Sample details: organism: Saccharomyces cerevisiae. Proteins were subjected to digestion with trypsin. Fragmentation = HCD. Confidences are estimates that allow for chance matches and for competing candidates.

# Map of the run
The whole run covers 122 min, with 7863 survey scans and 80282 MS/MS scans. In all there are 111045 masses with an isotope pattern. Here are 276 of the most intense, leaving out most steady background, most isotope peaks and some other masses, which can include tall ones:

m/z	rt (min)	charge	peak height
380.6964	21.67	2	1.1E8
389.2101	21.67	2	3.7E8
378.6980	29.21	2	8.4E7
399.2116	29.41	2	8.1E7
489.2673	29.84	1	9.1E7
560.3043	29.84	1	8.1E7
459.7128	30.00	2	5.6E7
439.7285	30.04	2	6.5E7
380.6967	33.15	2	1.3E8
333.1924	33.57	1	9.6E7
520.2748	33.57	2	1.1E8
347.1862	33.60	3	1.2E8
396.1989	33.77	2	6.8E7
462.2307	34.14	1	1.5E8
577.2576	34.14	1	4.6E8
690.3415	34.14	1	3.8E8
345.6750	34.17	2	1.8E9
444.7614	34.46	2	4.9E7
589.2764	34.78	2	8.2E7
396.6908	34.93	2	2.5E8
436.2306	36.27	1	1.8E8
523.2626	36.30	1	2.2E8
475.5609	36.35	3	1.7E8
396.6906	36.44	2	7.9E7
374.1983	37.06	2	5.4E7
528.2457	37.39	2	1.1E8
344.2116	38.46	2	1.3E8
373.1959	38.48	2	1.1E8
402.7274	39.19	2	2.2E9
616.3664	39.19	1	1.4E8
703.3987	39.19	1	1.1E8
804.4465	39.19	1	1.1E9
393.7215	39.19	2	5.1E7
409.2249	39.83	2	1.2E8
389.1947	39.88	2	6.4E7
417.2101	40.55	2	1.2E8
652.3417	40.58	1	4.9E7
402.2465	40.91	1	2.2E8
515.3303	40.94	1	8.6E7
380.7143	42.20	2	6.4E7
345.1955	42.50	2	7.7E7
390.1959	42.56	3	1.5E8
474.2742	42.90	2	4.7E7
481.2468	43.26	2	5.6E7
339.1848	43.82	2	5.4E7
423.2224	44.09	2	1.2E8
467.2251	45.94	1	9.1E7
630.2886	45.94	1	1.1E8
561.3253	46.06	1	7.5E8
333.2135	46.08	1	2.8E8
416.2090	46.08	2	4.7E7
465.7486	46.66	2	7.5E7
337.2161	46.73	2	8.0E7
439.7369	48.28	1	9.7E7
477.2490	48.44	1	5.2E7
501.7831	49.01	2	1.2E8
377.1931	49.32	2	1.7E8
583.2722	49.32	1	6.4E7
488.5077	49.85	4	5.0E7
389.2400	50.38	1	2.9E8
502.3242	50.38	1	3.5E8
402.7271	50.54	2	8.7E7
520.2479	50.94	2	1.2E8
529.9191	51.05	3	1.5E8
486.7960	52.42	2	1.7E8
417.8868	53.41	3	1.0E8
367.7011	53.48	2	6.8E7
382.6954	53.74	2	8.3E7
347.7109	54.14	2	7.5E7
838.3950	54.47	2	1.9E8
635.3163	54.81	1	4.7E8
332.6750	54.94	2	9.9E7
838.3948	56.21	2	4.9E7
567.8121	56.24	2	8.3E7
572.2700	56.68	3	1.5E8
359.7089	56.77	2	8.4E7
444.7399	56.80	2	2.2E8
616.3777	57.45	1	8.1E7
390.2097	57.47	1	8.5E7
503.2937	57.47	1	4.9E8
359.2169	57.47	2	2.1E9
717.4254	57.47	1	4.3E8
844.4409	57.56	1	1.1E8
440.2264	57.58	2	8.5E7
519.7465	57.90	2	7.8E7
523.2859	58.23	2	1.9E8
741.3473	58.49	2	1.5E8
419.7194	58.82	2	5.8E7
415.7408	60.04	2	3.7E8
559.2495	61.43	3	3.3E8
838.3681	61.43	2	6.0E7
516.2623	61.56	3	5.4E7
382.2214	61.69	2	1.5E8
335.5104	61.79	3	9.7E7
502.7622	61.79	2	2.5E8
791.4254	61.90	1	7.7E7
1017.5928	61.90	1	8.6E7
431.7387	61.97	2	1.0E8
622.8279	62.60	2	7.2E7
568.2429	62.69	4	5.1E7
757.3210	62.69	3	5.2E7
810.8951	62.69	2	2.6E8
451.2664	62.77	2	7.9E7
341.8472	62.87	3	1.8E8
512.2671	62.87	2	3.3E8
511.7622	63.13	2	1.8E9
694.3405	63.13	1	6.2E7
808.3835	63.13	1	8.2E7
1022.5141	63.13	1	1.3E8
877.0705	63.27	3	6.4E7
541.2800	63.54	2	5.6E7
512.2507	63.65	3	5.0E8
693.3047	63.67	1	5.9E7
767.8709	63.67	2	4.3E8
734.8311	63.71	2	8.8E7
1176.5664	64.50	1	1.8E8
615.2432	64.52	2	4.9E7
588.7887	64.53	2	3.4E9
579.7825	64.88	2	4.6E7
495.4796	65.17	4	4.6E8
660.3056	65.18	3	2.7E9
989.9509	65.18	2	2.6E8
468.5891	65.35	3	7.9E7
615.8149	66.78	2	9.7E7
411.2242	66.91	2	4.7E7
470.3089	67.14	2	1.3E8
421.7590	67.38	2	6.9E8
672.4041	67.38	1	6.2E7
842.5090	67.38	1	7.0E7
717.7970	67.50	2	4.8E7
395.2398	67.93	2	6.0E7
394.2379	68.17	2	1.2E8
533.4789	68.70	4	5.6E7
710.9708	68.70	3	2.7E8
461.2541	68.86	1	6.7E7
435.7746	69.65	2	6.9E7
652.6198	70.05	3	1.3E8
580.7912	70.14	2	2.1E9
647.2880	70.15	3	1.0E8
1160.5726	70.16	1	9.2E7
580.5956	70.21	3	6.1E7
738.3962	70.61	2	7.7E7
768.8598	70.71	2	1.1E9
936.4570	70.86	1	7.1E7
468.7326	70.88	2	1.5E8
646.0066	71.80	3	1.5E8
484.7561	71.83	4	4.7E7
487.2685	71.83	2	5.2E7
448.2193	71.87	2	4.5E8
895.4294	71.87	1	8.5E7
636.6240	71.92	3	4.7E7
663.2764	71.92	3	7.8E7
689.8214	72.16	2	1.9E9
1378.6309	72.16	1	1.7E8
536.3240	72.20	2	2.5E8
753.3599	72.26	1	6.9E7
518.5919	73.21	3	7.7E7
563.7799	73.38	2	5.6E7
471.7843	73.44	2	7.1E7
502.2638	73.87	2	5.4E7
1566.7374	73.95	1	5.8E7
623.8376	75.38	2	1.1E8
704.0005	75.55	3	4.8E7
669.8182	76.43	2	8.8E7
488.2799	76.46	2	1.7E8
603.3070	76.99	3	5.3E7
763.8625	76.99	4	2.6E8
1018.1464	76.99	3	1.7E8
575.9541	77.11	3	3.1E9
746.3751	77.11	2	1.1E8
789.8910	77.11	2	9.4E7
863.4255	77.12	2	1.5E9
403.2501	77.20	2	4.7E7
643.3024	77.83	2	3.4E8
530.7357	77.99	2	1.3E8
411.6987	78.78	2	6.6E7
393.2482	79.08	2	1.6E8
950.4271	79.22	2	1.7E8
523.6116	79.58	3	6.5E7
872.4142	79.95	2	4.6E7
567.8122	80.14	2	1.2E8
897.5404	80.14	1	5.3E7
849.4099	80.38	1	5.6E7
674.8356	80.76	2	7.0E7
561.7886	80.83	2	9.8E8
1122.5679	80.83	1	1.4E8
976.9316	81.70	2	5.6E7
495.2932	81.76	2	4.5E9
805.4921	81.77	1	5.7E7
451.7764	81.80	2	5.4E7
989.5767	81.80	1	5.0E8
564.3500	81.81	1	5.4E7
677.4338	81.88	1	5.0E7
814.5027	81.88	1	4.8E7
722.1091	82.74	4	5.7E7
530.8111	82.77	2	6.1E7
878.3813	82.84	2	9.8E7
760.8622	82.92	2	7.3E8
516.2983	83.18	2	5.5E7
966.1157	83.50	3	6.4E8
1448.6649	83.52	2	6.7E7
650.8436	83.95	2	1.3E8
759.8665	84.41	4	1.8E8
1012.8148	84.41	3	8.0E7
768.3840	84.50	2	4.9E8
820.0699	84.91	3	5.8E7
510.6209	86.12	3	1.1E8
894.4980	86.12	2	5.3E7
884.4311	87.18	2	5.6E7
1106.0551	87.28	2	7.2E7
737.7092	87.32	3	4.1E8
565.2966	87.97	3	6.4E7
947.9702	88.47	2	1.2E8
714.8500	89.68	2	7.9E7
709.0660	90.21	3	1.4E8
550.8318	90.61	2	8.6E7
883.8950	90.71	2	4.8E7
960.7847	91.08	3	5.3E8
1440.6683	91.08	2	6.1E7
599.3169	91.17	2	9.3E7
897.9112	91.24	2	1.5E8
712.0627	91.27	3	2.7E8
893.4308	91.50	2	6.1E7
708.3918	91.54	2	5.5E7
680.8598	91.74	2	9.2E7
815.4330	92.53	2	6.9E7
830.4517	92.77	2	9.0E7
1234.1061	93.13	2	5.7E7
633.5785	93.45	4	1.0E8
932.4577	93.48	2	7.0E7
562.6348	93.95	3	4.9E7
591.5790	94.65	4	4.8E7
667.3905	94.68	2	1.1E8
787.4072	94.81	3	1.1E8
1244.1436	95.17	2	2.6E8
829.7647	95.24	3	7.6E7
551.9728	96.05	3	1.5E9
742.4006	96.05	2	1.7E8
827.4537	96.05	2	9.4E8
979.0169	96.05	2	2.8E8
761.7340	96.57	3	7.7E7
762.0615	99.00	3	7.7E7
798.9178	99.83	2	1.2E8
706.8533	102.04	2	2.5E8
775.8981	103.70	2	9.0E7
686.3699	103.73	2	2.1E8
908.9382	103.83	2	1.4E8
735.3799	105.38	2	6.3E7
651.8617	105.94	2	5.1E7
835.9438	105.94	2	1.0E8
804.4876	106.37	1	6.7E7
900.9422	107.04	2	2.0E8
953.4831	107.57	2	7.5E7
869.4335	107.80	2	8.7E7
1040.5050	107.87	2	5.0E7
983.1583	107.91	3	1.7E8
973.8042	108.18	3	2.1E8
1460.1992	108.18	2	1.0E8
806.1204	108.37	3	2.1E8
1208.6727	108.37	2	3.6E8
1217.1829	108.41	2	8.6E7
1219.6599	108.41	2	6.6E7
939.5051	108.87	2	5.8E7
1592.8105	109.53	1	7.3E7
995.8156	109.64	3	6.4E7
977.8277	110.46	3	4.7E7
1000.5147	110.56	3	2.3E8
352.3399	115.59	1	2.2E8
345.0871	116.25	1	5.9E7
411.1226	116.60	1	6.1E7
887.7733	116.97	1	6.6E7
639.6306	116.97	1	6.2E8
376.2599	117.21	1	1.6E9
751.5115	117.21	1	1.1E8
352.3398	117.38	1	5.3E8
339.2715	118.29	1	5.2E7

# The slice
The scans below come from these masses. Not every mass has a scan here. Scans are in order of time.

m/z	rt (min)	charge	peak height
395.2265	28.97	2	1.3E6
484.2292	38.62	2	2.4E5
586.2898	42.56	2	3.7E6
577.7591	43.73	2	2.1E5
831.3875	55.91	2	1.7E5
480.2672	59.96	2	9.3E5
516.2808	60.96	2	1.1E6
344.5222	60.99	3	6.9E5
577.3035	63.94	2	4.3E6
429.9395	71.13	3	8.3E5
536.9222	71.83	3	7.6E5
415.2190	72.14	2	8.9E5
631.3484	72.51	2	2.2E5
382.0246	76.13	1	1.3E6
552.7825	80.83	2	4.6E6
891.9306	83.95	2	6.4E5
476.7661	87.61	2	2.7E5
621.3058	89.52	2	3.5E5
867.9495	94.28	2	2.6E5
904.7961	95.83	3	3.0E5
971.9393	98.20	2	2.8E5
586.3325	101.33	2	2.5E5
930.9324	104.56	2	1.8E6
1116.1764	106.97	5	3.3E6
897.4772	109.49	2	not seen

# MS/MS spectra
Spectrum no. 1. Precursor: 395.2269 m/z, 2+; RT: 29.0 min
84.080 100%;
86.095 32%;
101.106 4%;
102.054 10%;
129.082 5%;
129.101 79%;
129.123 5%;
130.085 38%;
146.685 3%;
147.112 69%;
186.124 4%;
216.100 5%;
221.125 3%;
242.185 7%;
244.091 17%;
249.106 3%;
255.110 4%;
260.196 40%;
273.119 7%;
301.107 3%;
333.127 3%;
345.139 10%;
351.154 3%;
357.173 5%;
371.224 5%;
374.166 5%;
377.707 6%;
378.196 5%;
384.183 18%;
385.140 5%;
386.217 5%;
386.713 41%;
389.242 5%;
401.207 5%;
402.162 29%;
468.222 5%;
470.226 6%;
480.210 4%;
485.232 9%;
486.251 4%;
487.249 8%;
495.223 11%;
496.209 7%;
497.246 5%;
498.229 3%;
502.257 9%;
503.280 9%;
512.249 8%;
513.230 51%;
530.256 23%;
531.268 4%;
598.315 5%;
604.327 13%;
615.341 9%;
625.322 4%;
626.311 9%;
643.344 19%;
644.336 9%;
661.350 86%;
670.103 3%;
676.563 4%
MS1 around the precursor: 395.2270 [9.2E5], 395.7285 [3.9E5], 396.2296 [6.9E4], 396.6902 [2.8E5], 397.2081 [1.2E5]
Assignments:
* 84.08 = immonium K-NH3
* 661.35 = y6
* 129.10 = y1-H2O
* 147.11 = y1
* 513.23 = b5-NH3
* 386.71 = parent-NH3(2+)
* 260.20 = y2
* 130.09 = y1-NH3
* 86.10 = immonium L/I
* 402.16 = GTNE internal
* 530.26 = b5
* 643.34 = b6
* 384.18 = b4-NH3
* 244.09 = NE internal
* 604.33 = y5
* 345.14 = TNE internal
* 102.05 = immonium E
* 502.26 = a5
* 615.34 = a6
* 503.28 = y4
* 626.31 = b6-NH3
* 512.25 = b5-H2O
* 273.12 = GTN internal
* 242.19 = y2-H2O
* 371.22 = y3-H2O
* 401.21 = b4
* 357.17 = NEI internal
* 389.24 = y3
* 386.22 = parent-H2O(2+)
* 625.32 = b6-H2O
* 255.11 = GTN-H2O internal
* 486.25 = y4-NH3
* 101.11 = a1
* 186.12 = b2
Likeliest peptide: KGTNEIK
Match confidence: firm, 99%

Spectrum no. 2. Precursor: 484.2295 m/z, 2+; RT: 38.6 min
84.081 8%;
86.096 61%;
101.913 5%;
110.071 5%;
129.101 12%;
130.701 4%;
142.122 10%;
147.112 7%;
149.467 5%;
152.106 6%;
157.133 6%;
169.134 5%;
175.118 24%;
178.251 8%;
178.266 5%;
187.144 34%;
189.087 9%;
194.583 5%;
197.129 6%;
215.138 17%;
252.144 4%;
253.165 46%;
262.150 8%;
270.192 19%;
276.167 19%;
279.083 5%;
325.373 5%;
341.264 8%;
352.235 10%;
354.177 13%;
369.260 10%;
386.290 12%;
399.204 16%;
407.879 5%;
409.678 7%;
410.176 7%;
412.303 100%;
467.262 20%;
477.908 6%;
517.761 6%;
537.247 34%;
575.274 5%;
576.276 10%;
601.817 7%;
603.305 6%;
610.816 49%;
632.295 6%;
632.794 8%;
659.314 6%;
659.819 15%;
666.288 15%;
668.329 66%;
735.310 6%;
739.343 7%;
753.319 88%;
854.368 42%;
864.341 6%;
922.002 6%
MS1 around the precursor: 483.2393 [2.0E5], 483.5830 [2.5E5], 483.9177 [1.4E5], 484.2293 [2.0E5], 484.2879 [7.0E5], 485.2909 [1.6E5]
Assignments:
* 753.32 = y6
* 86.10 = immonium L/I
* 854.37 = y7
* 537.25 = y4
* 187.14 = a2
* 175.12 = y1
* 215.14 = b2
* 666.29 = y5
* 262.15 = y2
* 735.31 = y6-H2O
* 197.13 = b2-H2O
Likeliest peptide: LTSEC[+71.0371]TSR
Match confidence: good, 90%

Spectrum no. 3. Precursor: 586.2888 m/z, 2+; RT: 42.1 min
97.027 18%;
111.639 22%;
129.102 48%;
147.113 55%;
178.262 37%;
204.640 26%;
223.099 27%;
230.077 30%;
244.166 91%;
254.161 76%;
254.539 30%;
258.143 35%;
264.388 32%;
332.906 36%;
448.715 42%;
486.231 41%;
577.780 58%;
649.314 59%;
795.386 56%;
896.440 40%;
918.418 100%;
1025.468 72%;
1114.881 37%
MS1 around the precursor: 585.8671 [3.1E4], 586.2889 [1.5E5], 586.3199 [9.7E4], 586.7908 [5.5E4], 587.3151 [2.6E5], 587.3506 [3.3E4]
Assignments:
* 918.42 = y9
* 254.16 = b2
* 1025.47 = b10
* 649.31 = y6
* 577.78 = parent-NH3(2+)
* 795.39 = b8
* 147.11 = y1
* 129.10 = y1-H2O
* 448.72 = b9(2+)
* 258.14 = y2-H2O
Likeliest peptide: PRPGDASNTEK
Match confidence: firm, 99%

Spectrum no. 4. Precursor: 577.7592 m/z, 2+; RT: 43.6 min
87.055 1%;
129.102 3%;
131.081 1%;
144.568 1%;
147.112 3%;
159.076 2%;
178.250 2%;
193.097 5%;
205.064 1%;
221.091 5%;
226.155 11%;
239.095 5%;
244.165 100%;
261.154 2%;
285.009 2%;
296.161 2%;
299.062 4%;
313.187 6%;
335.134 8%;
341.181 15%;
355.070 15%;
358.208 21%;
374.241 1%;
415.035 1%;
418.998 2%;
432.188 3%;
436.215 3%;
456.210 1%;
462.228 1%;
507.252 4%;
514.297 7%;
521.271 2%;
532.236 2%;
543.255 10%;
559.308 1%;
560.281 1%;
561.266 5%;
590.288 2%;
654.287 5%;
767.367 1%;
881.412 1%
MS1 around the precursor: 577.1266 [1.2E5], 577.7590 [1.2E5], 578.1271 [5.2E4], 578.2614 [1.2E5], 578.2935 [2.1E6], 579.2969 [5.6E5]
Assignments:
* 654.29 = y6
* 507.25 = y5
* 436.22 = y4
* 159.08 = b2
* 590.29 = y6-CH4SO
* 131.08 = a2
* 87.06 = immonium N
* 767.37 = y7
* 881.41 = y8
Likeliest peptide: SADNLM(+15.99)ASSSR
Match confidence: good, 90%

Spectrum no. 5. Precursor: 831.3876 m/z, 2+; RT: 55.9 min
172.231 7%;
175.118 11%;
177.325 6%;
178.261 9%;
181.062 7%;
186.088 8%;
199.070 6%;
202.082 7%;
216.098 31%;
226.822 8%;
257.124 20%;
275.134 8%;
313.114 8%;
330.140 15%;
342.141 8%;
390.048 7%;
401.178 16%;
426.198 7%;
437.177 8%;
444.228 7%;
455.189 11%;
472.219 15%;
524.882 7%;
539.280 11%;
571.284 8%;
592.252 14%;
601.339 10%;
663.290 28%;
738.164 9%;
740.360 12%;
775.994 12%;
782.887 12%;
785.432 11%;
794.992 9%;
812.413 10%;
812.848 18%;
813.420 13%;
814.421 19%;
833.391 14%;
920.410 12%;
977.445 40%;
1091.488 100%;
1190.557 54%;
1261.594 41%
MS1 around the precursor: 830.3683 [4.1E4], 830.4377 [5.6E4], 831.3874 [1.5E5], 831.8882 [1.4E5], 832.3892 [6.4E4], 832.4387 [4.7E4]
Assignments: none made
Likeliest peptide: no reliable match

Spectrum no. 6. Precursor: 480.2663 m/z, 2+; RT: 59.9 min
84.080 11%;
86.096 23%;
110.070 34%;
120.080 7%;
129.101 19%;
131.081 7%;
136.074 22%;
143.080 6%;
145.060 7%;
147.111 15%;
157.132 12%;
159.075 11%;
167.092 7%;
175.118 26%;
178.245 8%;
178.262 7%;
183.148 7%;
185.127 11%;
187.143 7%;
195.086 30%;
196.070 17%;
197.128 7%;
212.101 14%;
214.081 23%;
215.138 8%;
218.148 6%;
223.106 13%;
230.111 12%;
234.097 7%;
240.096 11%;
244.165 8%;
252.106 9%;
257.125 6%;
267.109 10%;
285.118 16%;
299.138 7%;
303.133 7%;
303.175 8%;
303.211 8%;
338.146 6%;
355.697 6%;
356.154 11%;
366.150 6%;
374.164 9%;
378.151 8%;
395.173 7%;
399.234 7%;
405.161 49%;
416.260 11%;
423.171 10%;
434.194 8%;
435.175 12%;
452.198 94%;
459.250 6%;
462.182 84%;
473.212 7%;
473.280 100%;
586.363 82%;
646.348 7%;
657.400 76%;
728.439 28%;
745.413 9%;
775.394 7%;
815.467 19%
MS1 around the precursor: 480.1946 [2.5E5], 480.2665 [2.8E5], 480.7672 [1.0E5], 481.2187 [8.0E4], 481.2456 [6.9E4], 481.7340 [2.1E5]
Assignments:
* 473.28 = y4
* 586.36 = y5
* 657.40 = y6
* 728.44 = y7
* 175.12 = y1
* 86.10 = immonium L/I
* 214.08 = b3-H2O
* 815.47 = y8
* 285.12 = b4-H2O
* 212.10 = SAA-H2O internal
* 230.11 = SAA internal
* 356.15 = b5-H2O
* 416.26 = y3
* 374.16 = b5
* 303.18 = y2
* 399.23 = y3-NH3
* 145.06 = b2
Likeliest peptide: GSSAALGLQR
Match confidence: firm, 99%

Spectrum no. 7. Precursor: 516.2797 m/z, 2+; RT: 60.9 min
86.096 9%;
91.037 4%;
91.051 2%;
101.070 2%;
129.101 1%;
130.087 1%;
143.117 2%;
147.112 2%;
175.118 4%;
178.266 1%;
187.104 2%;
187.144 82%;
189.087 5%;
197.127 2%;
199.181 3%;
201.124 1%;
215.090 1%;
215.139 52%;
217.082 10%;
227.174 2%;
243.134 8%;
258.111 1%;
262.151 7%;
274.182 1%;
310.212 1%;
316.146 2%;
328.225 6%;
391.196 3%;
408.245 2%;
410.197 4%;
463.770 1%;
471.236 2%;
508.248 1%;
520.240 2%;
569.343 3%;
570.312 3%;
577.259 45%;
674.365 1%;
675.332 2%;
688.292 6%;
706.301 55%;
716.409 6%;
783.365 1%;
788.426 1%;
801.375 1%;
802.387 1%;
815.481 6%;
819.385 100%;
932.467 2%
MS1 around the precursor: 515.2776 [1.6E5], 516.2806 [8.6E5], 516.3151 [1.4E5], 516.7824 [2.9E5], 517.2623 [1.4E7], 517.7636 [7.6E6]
Assignments:
* 217.08 = b2
* 716.41 = y6
* 328.23 = y3-NH3
* 815.48 = y7
* 189.09 = a2
* 569.34 = y5
* 147.11 = y1
* 316.15 = b3
* 408.25 = y7(2+)
* 129.10 = y1-H2O
* 130.09 = y1-NH3
Likeliest peptide: SEVFSHVVK
Match confidence: good, 90%
Apparently also in the isolation window: TLLEGEESR (2+, m/z 517.26): y1 175.12, b2 215.14, y2 262.15, y3 391.20, y4 520.24, y5 577.26, y6 706.30, y7 819.39, y8 932.47

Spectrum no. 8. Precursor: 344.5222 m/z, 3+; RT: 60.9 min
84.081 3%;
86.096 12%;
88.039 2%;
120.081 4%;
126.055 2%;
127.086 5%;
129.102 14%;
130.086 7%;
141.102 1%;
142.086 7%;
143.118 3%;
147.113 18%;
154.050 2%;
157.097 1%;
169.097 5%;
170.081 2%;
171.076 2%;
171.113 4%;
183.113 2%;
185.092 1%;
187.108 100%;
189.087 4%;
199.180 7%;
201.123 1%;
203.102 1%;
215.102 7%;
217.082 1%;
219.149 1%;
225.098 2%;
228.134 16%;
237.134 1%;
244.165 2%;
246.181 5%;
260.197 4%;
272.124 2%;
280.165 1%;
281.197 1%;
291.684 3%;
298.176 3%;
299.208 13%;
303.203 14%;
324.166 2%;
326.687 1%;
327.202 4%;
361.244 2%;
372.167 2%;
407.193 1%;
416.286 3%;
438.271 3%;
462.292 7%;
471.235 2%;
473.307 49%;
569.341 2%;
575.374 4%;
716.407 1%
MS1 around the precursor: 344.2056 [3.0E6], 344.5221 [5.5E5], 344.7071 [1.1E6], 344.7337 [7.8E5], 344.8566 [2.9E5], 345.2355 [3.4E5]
Same neutral mass as scan 7, in a different charge state and at about the same time. Recurring here: scan 7's b2, y1, y5 and y6.
Assignments:
* 147.11 = y1
* 129.10 = y1-H2O
* 130.09 = y1-NH3
* 246.18 = y2
* 189.09 = a2
* 120.08 = immonium F
* 84.08 = immonium K-NH3
* 569.34 = y5
* 217.08 = b2
* 716.41 = y6
Likeliest peptide: SEVFSHVVK
Match confidence: good, 90%
Apparently also in the isolation window: DVGLGVK (2+, m/z 344.21): b2 215.10, b3 272.12, y3 303.20, y4 416.29, y5 473.31

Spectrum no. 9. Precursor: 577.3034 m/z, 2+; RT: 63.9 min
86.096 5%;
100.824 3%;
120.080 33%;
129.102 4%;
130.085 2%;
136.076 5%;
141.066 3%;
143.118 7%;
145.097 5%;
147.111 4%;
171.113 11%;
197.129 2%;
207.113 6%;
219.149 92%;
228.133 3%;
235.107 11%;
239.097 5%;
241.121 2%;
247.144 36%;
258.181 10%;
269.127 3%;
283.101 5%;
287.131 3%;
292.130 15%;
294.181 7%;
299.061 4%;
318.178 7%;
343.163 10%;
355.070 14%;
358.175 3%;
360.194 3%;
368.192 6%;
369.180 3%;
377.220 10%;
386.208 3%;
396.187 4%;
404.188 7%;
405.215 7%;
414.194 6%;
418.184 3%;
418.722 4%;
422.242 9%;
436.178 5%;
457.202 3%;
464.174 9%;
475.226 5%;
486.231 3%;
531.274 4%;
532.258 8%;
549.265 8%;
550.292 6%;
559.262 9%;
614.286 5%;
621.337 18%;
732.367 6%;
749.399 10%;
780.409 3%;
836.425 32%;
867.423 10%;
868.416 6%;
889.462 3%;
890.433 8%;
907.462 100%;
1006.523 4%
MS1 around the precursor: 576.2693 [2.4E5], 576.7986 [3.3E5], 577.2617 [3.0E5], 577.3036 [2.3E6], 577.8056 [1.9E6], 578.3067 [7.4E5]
Assignments:
* 907.46 = y8
* 219.15 = a2
* 247.14 = b2
* 120.08 = immonium F
* 836.43 = y7
* 621.34 = y5
* 171.11 = VA internal
* 749.40 = y6
* 377.22 = a4
* 422.24 = y3
* 890.43 = y8-NH3
* 405.22 = b4
* 143.12 = VA-CO internal
* 318.18 = b3
* 294.18 = y2
* 732.37 = b7
* 550.29 = y4
* 475.23 = AQQF internal
* 1006.52 = y9
* 129.10 = y1-H2O
* 418.72 = y7(2+)
* 147.11 = y1
* 889.46 = y8-H2O
* 130.09 = y1-NH3
Likeliest peptide: FVASQAQQFK
Match confidence: firm, 99%

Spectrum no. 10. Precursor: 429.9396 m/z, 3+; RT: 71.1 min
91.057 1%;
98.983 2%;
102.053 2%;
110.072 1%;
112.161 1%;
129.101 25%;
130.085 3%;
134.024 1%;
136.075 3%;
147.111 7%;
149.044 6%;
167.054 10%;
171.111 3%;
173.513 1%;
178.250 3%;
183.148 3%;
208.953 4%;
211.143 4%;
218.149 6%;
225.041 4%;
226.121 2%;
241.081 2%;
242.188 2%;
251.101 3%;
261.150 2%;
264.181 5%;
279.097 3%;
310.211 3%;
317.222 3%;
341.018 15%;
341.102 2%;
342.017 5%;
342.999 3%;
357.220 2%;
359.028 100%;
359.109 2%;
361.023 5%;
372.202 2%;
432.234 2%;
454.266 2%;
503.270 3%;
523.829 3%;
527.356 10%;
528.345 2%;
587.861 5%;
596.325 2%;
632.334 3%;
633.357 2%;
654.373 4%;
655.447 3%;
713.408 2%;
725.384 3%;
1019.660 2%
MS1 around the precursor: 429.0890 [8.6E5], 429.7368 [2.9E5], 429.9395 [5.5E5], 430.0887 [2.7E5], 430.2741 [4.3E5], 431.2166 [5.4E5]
Assignments:
* 129.10 = y1-H2O
* 527.36 = y5
* 147.11 = y1
* 218.15 = y2
* 587.86 = y10(2+)
* 264.18 = y5(2+)
* 130.09 = y1-NH3
* 317.22 = y3
* 655.45 = y6
* 136.08 = immonium Y
* 633.36 = b5
* 242.19 = b2
Likeliest peptide: LKDYLKPLVAK
Match confidence: firm, 99%

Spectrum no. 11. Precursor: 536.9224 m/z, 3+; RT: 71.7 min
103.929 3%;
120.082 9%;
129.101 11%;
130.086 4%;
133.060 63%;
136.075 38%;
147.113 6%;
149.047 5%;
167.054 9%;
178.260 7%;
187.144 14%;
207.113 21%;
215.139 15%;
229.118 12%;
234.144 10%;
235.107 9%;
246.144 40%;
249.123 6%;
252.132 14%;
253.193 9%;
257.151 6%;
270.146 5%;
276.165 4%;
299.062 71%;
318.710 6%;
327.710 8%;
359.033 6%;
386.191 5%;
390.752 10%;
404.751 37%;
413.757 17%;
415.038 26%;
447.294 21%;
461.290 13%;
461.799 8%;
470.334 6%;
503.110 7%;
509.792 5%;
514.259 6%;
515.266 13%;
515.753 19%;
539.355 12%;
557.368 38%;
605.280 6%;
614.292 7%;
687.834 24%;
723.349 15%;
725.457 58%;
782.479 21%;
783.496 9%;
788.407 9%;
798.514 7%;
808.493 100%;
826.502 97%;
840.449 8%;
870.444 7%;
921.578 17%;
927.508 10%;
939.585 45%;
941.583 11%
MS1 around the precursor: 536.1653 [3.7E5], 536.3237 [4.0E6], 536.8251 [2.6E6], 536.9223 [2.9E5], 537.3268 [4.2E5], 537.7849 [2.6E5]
Assignments:
* 136.08 = immonium Y
* 687.83 = y11(2+)
* 207.11 = a2
* 723.35 = y12(2+)
* 129.10 = y1-H2O
* 234.14 = y2
* 120.08 = immonium F
* 235.11 = b2
* 840.45 = y7
* 614.29 = y10(2+)
* 605.28 = y10-H2O(2+)
* 147.11 = y1
* 130.09 = y1-NH3
Likeliest peptide: YAFEEEHVQELSK
Match confidence: good, 90%

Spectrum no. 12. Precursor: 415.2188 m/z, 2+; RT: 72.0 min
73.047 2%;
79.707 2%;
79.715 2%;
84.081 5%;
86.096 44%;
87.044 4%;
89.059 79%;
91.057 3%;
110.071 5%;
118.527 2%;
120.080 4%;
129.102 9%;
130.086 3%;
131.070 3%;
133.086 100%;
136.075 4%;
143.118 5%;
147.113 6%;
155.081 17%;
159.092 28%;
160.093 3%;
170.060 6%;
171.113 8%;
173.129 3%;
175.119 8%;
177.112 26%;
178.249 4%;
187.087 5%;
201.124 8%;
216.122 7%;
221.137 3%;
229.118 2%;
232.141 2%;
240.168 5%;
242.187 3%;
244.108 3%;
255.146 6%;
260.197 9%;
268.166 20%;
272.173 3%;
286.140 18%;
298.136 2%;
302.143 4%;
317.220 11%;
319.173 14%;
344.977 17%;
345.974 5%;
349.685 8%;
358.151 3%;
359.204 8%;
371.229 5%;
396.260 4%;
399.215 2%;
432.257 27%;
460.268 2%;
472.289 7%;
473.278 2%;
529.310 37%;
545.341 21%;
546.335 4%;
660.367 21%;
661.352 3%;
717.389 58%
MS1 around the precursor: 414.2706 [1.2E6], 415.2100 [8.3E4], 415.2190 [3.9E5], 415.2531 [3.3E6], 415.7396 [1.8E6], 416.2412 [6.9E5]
Assignments: none made
Likeliest peptide: none found

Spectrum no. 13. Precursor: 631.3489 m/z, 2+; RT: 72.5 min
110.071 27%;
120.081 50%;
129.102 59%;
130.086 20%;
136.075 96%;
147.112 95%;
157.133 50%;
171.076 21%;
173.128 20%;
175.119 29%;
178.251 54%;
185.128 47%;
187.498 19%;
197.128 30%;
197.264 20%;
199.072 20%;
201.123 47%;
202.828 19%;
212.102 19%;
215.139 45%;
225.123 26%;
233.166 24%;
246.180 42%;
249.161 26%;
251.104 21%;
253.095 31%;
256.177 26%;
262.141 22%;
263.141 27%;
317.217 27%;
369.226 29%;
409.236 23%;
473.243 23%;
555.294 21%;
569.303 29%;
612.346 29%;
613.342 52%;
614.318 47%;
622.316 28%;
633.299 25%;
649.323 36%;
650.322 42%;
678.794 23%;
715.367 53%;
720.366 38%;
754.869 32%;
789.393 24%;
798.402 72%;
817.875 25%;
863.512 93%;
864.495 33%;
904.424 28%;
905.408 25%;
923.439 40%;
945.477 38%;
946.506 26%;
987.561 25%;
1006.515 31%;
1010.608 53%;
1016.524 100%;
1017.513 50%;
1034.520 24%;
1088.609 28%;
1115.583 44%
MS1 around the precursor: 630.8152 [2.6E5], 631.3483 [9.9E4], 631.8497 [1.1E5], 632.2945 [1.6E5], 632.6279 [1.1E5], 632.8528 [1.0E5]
Assignments:
* 147.11 = y1
* 798.40 = b8
* 129.10 = y1-H2O
* 120.08 = immonium F
* 1115.58 = b11
* 246.18 = y2
* 945.48 = b9
* 1006.52 = y10
* 569.30 = b5
* 317.22 = y3
* 256.18 = b2
* 473.24 = b9(2+)
* 130.09 = y1-NH3
Likeliest peptide: VRPTDGATFAVK
Match confidence: firm, 99%

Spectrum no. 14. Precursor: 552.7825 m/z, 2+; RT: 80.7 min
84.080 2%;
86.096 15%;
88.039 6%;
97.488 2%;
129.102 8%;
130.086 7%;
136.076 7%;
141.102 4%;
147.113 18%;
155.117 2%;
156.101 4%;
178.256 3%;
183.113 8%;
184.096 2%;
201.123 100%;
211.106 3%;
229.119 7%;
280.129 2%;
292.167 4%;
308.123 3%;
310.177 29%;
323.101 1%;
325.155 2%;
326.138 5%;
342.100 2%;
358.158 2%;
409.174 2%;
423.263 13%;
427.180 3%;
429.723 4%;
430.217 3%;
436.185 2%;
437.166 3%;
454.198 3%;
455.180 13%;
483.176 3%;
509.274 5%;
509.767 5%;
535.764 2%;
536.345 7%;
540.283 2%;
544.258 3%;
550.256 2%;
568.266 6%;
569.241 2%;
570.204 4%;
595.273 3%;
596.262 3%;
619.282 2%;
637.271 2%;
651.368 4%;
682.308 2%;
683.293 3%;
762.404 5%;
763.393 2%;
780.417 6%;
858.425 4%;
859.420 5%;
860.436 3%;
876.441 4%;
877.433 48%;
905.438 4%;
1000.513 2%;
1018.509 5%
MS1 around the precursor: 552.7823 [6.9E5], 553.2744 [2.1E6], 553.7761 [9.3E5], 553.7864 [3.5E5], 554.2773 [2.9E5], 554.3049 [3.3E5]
Assignments:
* 201.12 = a2
* 310.18 = y2
* 147.11 = y1
* 86.10 = immonium L/I
* 423.26 = y3
* 129.10 = y1-H2O
* 229.12 = b2
* 130.09 = y1-NH3
* 136.08 = immonium Y
* 536.35 = y4
* 88.04 = a1
* 859.42 = y7-NH3
* 762.40 = y6
* 326.14 = b3-NH3
* 429.72 = y7-H2O(2+)
* 876.44 = y7
* 651.37 = y5
* 292.17 = y2-H2O
* 858.43 = y7-H2O
* 211.11 = b2-H2O
* 454.20 = b4
* 437.17 = b4-NH3
* 430.22 = y7-NH3(2+)
* 84.08 = immonium K-NH3
* 325.16 = b3-H2O
* 682.31 = b6
* 436.19 = b4-H2O
Likeliest peptide: DINE(-18.01)DILYK
Match confidence: speculative, 30%

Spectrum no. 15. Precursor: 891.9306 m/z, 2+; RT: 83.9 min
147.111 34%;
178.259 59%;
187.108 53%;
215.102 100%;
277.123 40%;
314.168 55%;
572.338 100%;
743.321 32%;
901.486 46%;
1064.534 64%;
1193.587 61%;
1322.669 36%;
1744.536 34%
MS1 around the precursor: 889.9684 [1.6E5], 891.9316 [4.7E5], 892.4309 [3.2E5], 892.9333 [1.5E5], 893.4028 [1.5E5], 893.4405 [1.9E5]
Assignments:
* 215.10 = b2
* 572.34 = y5
* 1064.53 = y9
* 1193.59 = y10
* 314.17 = b3
* 187.11 = a2
* 901.49 = y8
* 147.11 = y1
Likeliest peptide: DVVFEEYNTNPSQLK
Match confidence: firm, 99%

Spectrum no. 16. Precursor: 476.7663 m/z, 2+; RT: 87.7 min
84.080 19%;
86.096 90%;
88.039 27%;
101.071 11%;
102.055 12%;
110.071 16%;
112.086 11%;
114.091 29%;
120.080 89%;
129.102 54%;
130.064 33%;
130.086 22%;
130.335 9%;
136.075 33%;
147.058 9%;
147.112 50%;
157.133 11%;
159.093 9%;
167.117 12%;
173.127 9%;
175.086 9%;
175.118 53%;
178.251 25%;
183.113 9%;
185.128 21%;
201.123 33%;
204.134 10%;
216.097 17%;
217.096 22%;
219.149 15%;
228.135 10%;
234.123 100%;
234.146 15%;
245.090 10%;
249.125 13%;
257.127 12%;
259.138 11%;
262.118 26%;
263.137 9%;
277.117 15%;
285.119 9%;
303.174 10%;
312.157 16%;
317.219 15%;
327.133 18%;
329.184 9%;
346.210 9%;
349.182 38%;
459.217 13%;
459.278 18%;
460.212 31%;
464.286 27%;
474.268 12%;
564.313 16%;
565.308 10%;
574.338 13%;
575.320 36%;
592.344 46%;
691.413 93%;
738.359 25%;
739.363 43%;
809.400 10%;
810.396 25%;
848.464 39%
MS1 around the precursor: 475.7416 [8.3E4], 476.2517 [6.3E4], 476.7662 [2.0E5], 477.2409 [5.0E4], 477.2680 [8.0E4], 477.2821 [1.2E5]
Assignments:
* 234.12 = a2
* 691.41 = y6
* 86.10 = immonium L/I
* 120.08 = immonium F
* 129.10 = y1-H2O
* 147.11 = y1
* 592.34 = y5
* 575.32 = y5-NH3
* 464.29 = y4
* 262.12 = b2
* 130.09 = y1-NH3
* 84.08 = immonium K-NH3
* 317.22 = y3
* 101.07 = immonium Q
* 245.09 = b2-NH3
* 346.21 = y6(2+)
Likeliest peptide: NFVQFGLK
Match confidence: good, 95%

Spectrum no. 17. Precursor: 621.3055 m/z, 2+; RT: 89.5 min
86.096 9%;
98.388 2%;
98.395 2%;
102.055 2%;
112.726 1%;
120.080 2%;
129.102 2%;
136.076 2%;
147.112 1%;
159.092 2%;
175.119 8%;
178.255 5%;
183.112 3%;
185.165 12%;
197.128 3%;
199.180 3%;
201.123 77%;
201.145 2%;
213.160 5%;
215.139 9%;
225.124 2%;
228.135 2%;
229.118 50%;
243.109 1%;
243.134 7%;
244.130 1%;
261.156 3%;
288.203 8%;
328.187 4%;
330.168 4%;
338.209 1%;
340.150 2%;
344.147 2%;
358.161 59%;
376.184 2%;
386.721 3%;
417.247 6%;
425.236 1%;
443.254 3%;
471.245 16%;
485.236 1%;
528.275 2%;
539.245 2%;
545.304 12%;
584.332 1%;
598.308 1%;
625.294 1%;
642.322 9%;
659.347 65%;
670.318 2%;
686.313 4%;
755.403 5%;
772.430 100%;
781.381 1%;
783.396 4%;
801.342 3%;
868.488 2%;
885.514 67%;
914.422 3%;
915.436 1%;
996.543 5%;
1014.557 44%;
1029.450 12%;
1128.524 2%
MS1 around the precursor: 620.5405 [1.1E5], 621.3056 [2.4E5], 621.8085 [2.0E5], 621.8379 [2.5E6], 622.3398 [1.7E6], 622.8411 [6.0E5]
Assignments:
* 185.17 = a2
* 1029.45 = y8
* 86.10 = immonium L/I
* 213.16 = b2
* 686.31 = y5
* 328.19 = b3
* 801.34 = y6
* 261.16 = y2
* 914.42 = y7
* 376.18 = y3
* 1128.52 = y9
* 120.08 = immonium F
* 136.08 = immonium Y
* 129.10 = y1-H2O
* 539.25 = y4
* 244.13 = y2-NH3
* 147.11 = y1
Likeliest peptide: IVDLDFYDNK
Match confidence: good, 90%
Apparently also in the isolation window: DLEIINQELR (2+, m/z 621.84): y1 175.12, b2 229.12, y2 288.20, b3 358.16, y3 417.25, b4 471.25, y4 545.30, b5 584.33, y5 659.35, y6 772.43, y7 885.51, y8 1014.56

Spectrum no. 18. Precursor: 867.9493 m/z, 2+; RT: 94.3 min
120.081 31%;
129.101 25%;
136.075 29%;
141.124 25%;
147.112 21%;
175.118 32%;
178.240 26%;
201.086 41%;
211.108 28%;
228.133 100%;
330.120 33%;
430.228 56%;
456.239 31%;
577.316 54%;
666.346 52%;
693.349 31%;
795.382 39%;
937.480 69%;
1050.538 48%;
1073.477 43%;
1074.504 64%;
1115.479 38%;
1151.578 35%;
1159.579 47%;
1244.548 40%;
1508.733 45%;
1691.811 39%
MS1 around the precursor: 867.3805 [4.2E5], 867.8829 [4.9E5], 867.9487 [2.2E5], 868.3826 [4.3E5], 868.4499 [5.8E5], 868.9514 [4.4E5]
Assignments:
* 228.13 = b2
* 937.48 = y8
* 666.35 = y5
* 1050.54 = y9
* 201.09 = AE internal
* 795.38 = y6
* 1151.58 = y10
* 456.24 = b4
* 136.08 = immonium Y
* 211.11 = b2-NH3
* 129.10 = y1-H2O
* 147.11 = y1
Likeliest peptide: VQIDQTLAAEYDQLK
Match confidence: firm, 99%

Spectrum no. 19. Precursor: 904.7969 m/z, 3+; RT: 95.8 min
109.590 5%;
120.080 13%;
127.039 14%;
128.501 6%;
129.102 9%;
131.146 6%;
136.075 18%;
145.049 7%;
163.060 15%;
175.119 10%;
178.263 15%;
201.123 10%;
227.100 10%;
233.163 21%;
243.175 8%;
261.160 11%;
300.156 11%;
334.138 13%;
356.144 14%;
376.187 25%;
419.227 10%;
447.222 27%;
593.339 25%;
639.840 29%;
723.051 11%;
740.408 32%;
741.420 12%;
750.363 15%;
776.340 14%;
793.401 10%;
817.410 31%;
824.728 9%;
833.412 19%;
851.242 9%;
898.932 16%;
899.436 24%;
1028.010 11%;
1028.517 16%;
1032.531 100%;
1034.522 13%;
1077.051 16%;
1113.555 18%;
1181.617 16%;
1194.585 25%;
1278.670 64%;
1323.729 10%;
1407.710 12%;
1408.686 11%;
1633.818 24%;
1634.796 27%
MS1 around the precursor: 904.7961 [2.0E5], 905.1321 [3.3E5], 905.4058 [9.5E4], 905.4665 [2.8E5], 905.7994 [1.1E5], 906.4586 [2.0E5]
Assignments:
* 1278.67 = y13
* 817.41 = y16(2+)
* 639.84 = y13(2+)
* 447.22 = b4
* 376.19 = b3
* 899.44 = y17(2+) M+1
* 1633.82 = y16
* 233.16 = a2
* 136.08 = immonium Y
* 1077.05 = y21(2+)
* 898.93 = y17(2+)
* 1181.62 = y12
* 356.14 = PEE internal
* 334.14 = FDA internal
* 120.08 = immonium F
* 1407.71 = y14
* 300.16 = DAI internal
* 261.16 = b2
* 419.23 = a4
* 129.10 = y1-H2O
Likeliest peptide: LFDAIVTGVYPEEPPLGGGSSTSYKK
Match confidence: good, 90%

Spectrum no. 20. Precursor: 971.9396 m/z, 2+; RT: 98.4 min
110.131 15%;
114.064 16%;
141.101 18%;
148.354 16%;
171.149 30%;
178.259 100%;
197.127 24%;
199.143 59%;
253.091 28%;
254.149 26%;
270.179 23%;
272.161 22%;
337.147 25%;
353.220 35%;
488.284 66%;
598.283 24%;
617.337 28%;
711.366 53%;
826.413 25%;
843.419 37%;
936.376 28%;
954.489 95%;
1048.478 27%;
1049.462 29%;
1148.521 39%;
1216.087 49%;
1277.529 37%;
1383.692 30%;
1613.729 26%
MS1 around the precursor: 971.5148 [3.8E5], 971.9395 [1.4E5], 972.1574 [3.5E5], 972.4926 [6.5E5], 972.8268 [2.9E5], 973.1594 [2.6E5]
Assignments:
* 1148.52 = b10
* 1049.46 = b9
* 253.09 = b2
* 936.38 = b8
Likeliest peptide: HDEDPVNELVELM(+15.99)TQSA
Match confidence: good, 90%

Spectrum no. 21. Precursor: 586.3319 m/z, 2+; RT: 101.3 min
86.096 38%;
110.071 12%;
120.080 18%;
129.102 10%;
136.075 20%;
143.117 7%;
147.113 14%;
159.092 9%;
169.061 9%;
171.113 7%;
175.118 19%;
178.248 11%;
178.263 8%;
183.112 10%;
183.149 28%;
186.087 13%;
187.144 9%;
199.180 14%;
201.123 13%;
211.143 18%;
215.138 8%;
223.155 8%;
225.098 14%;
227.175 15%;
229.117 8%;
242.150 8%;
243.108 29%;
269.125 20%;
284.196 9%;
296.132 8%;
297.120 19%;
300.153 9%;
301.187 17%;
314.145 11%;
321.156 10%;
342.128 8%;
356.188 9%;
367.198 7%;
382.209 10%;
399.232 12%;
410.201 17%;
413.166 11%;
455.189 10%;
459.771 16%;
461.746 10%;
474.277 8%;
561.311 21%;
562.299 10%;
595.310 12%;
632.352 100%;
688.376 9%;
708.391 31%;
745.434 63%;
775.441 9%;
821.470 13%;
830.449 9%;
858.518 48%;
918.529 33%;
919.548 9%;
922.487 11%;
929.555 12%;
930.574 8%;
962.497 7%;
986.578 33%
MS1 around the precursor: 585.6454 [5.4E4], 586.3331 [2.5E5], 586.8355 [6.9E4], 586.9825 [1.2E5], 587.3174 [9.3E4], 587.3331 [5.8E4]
Assignments:
* 632.35 = y5
* 745.43 = y6
* 858.52 = y7
* 86.10 = immonium L/I
* 986.58 = y9
* 243.11 = b3
* 561.31 = y4
* 175.12 = y1
* 297.12 = b4-NH3
* 410.20 = b5-NH3
* 227.18 = LI internal
* 225.10 = b3-H2O
* 199.18 = LI-CO internal
* 201.12 = SL internal
* 186.09 = b2
* 929.56 = y8
* 314.15 = b4
* 183.11 = SL-H2O internal
* 169.06 = b2-NH3
* 159.09 = immonium W
* 474.28 = y3
* 296.13 = b4-H2O
* 242.15 = GAL internal
Likeliest peptide: ANGALIASLWR
Match confidence: firm, 99%

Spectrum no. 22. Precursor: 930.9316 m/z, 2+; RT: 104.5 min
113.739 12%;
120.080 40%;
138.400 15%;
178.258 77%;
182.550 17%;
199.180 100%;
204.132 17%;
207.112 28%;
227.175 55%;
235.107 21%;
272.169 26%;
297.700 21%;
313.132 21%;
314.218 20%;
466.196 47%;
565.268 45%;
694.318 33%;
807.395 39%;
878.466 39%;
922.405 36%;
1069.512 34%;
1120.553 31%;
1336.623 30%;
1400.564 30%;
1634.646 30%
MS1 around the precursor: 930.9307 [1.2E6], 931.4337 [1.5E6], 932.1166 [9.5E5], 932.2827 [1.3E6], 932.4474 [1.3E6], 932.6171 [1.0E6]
Assignments:
* 199.18 = a2
* 227.18 = b2
* 466.20 = y4
* 565.27 = y5
* 120.08 = immonium F
* 807.40 = y7
* 922.41 = y8
* 694.32 = y6
* 1400.56 = y12
* 207.11 = SF-CO internal
* 235.11 = SF internal
* 204.13 = y2
Likeliest peptide: LLSFTDDFDLEVM(+15.99)DGK
Match confidence: firm, 99%

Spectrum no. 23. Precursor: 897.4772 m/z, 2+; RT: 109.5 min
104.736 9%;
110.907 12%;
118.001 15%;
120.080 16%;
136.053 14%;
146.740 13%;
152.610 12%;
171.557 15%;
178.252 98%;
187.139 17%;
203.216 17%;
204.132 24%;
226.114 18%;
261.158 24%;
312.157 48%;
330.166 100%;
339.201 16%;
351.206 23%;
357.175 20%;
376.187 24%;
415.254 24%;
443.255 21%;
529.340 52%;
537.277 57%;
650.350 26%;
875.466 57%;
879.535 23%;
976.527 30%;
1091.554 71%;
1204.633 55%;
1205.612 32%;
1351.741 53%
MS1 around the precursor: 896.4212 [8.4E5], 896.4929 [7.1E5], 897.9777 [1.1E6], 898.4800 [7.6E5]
Assignments:
* 330.17 = b3
* 1091.55 = y9
* 537.28 = y4
* 875.47 = y7
* 1204.63 = y10
* 312.16 = b3-H2O
* 976.53 = y8
* 261.16 = LF internal
* 204.13 = y2
* 376.19 = DLF internal
* 415.25 = a4
* 351.21 = y3
* 443.26 = b4
* 339.20 = PQI internal
* 120.08 = immonium F
Likeliest peptide: ITDLFLDTPQIWFGK
Match confidence: firm, 99%

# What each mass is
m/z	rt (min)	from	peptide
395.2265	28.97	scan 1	KGTNEIK
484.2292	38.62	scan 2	LTSEC[+71.0371]TSR
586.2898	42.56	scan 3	PRPGDASNTEK
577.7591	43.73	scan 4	SADNLM(+15.99)ASSSR
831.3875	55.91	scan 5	not assigned
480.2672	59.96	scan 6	GSSAALGLQR
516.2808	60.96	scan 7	SEVFSHVVK
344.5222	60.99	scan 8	SEVFSHVVK
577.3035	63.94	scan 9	FVASQAQQFK
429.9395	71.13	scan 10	LKDYLKPLVAK
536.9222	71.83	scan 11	YAFEEEHVQELSK
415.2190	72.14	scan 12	not assigned
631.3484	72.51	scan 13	VRPTDGATFAVK
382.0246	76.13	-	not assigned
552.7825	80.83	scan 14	DINE(-18.01)DILYK (only a guess)
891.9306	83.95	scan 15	DVVFEEYNTNPSQLK
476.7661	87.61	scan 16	NFVQFGLK
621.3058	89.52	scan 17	IVDLDFYDNK
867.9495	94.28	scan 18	VQIDQTLAAEYDQLK
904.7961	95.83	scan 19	LFDAIVTGVYPEEPPLGGGSSTSYKK
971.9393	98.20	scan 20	HDEDPVNELVELM(+15.99)TQSA
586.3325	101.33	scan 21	ANGALIASLWR
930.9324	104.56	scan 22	LLSFTDDFDLEVM(+15.99)DGK
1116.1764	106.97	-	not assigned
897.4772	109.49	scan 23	ITDLFLDTPQIWFGK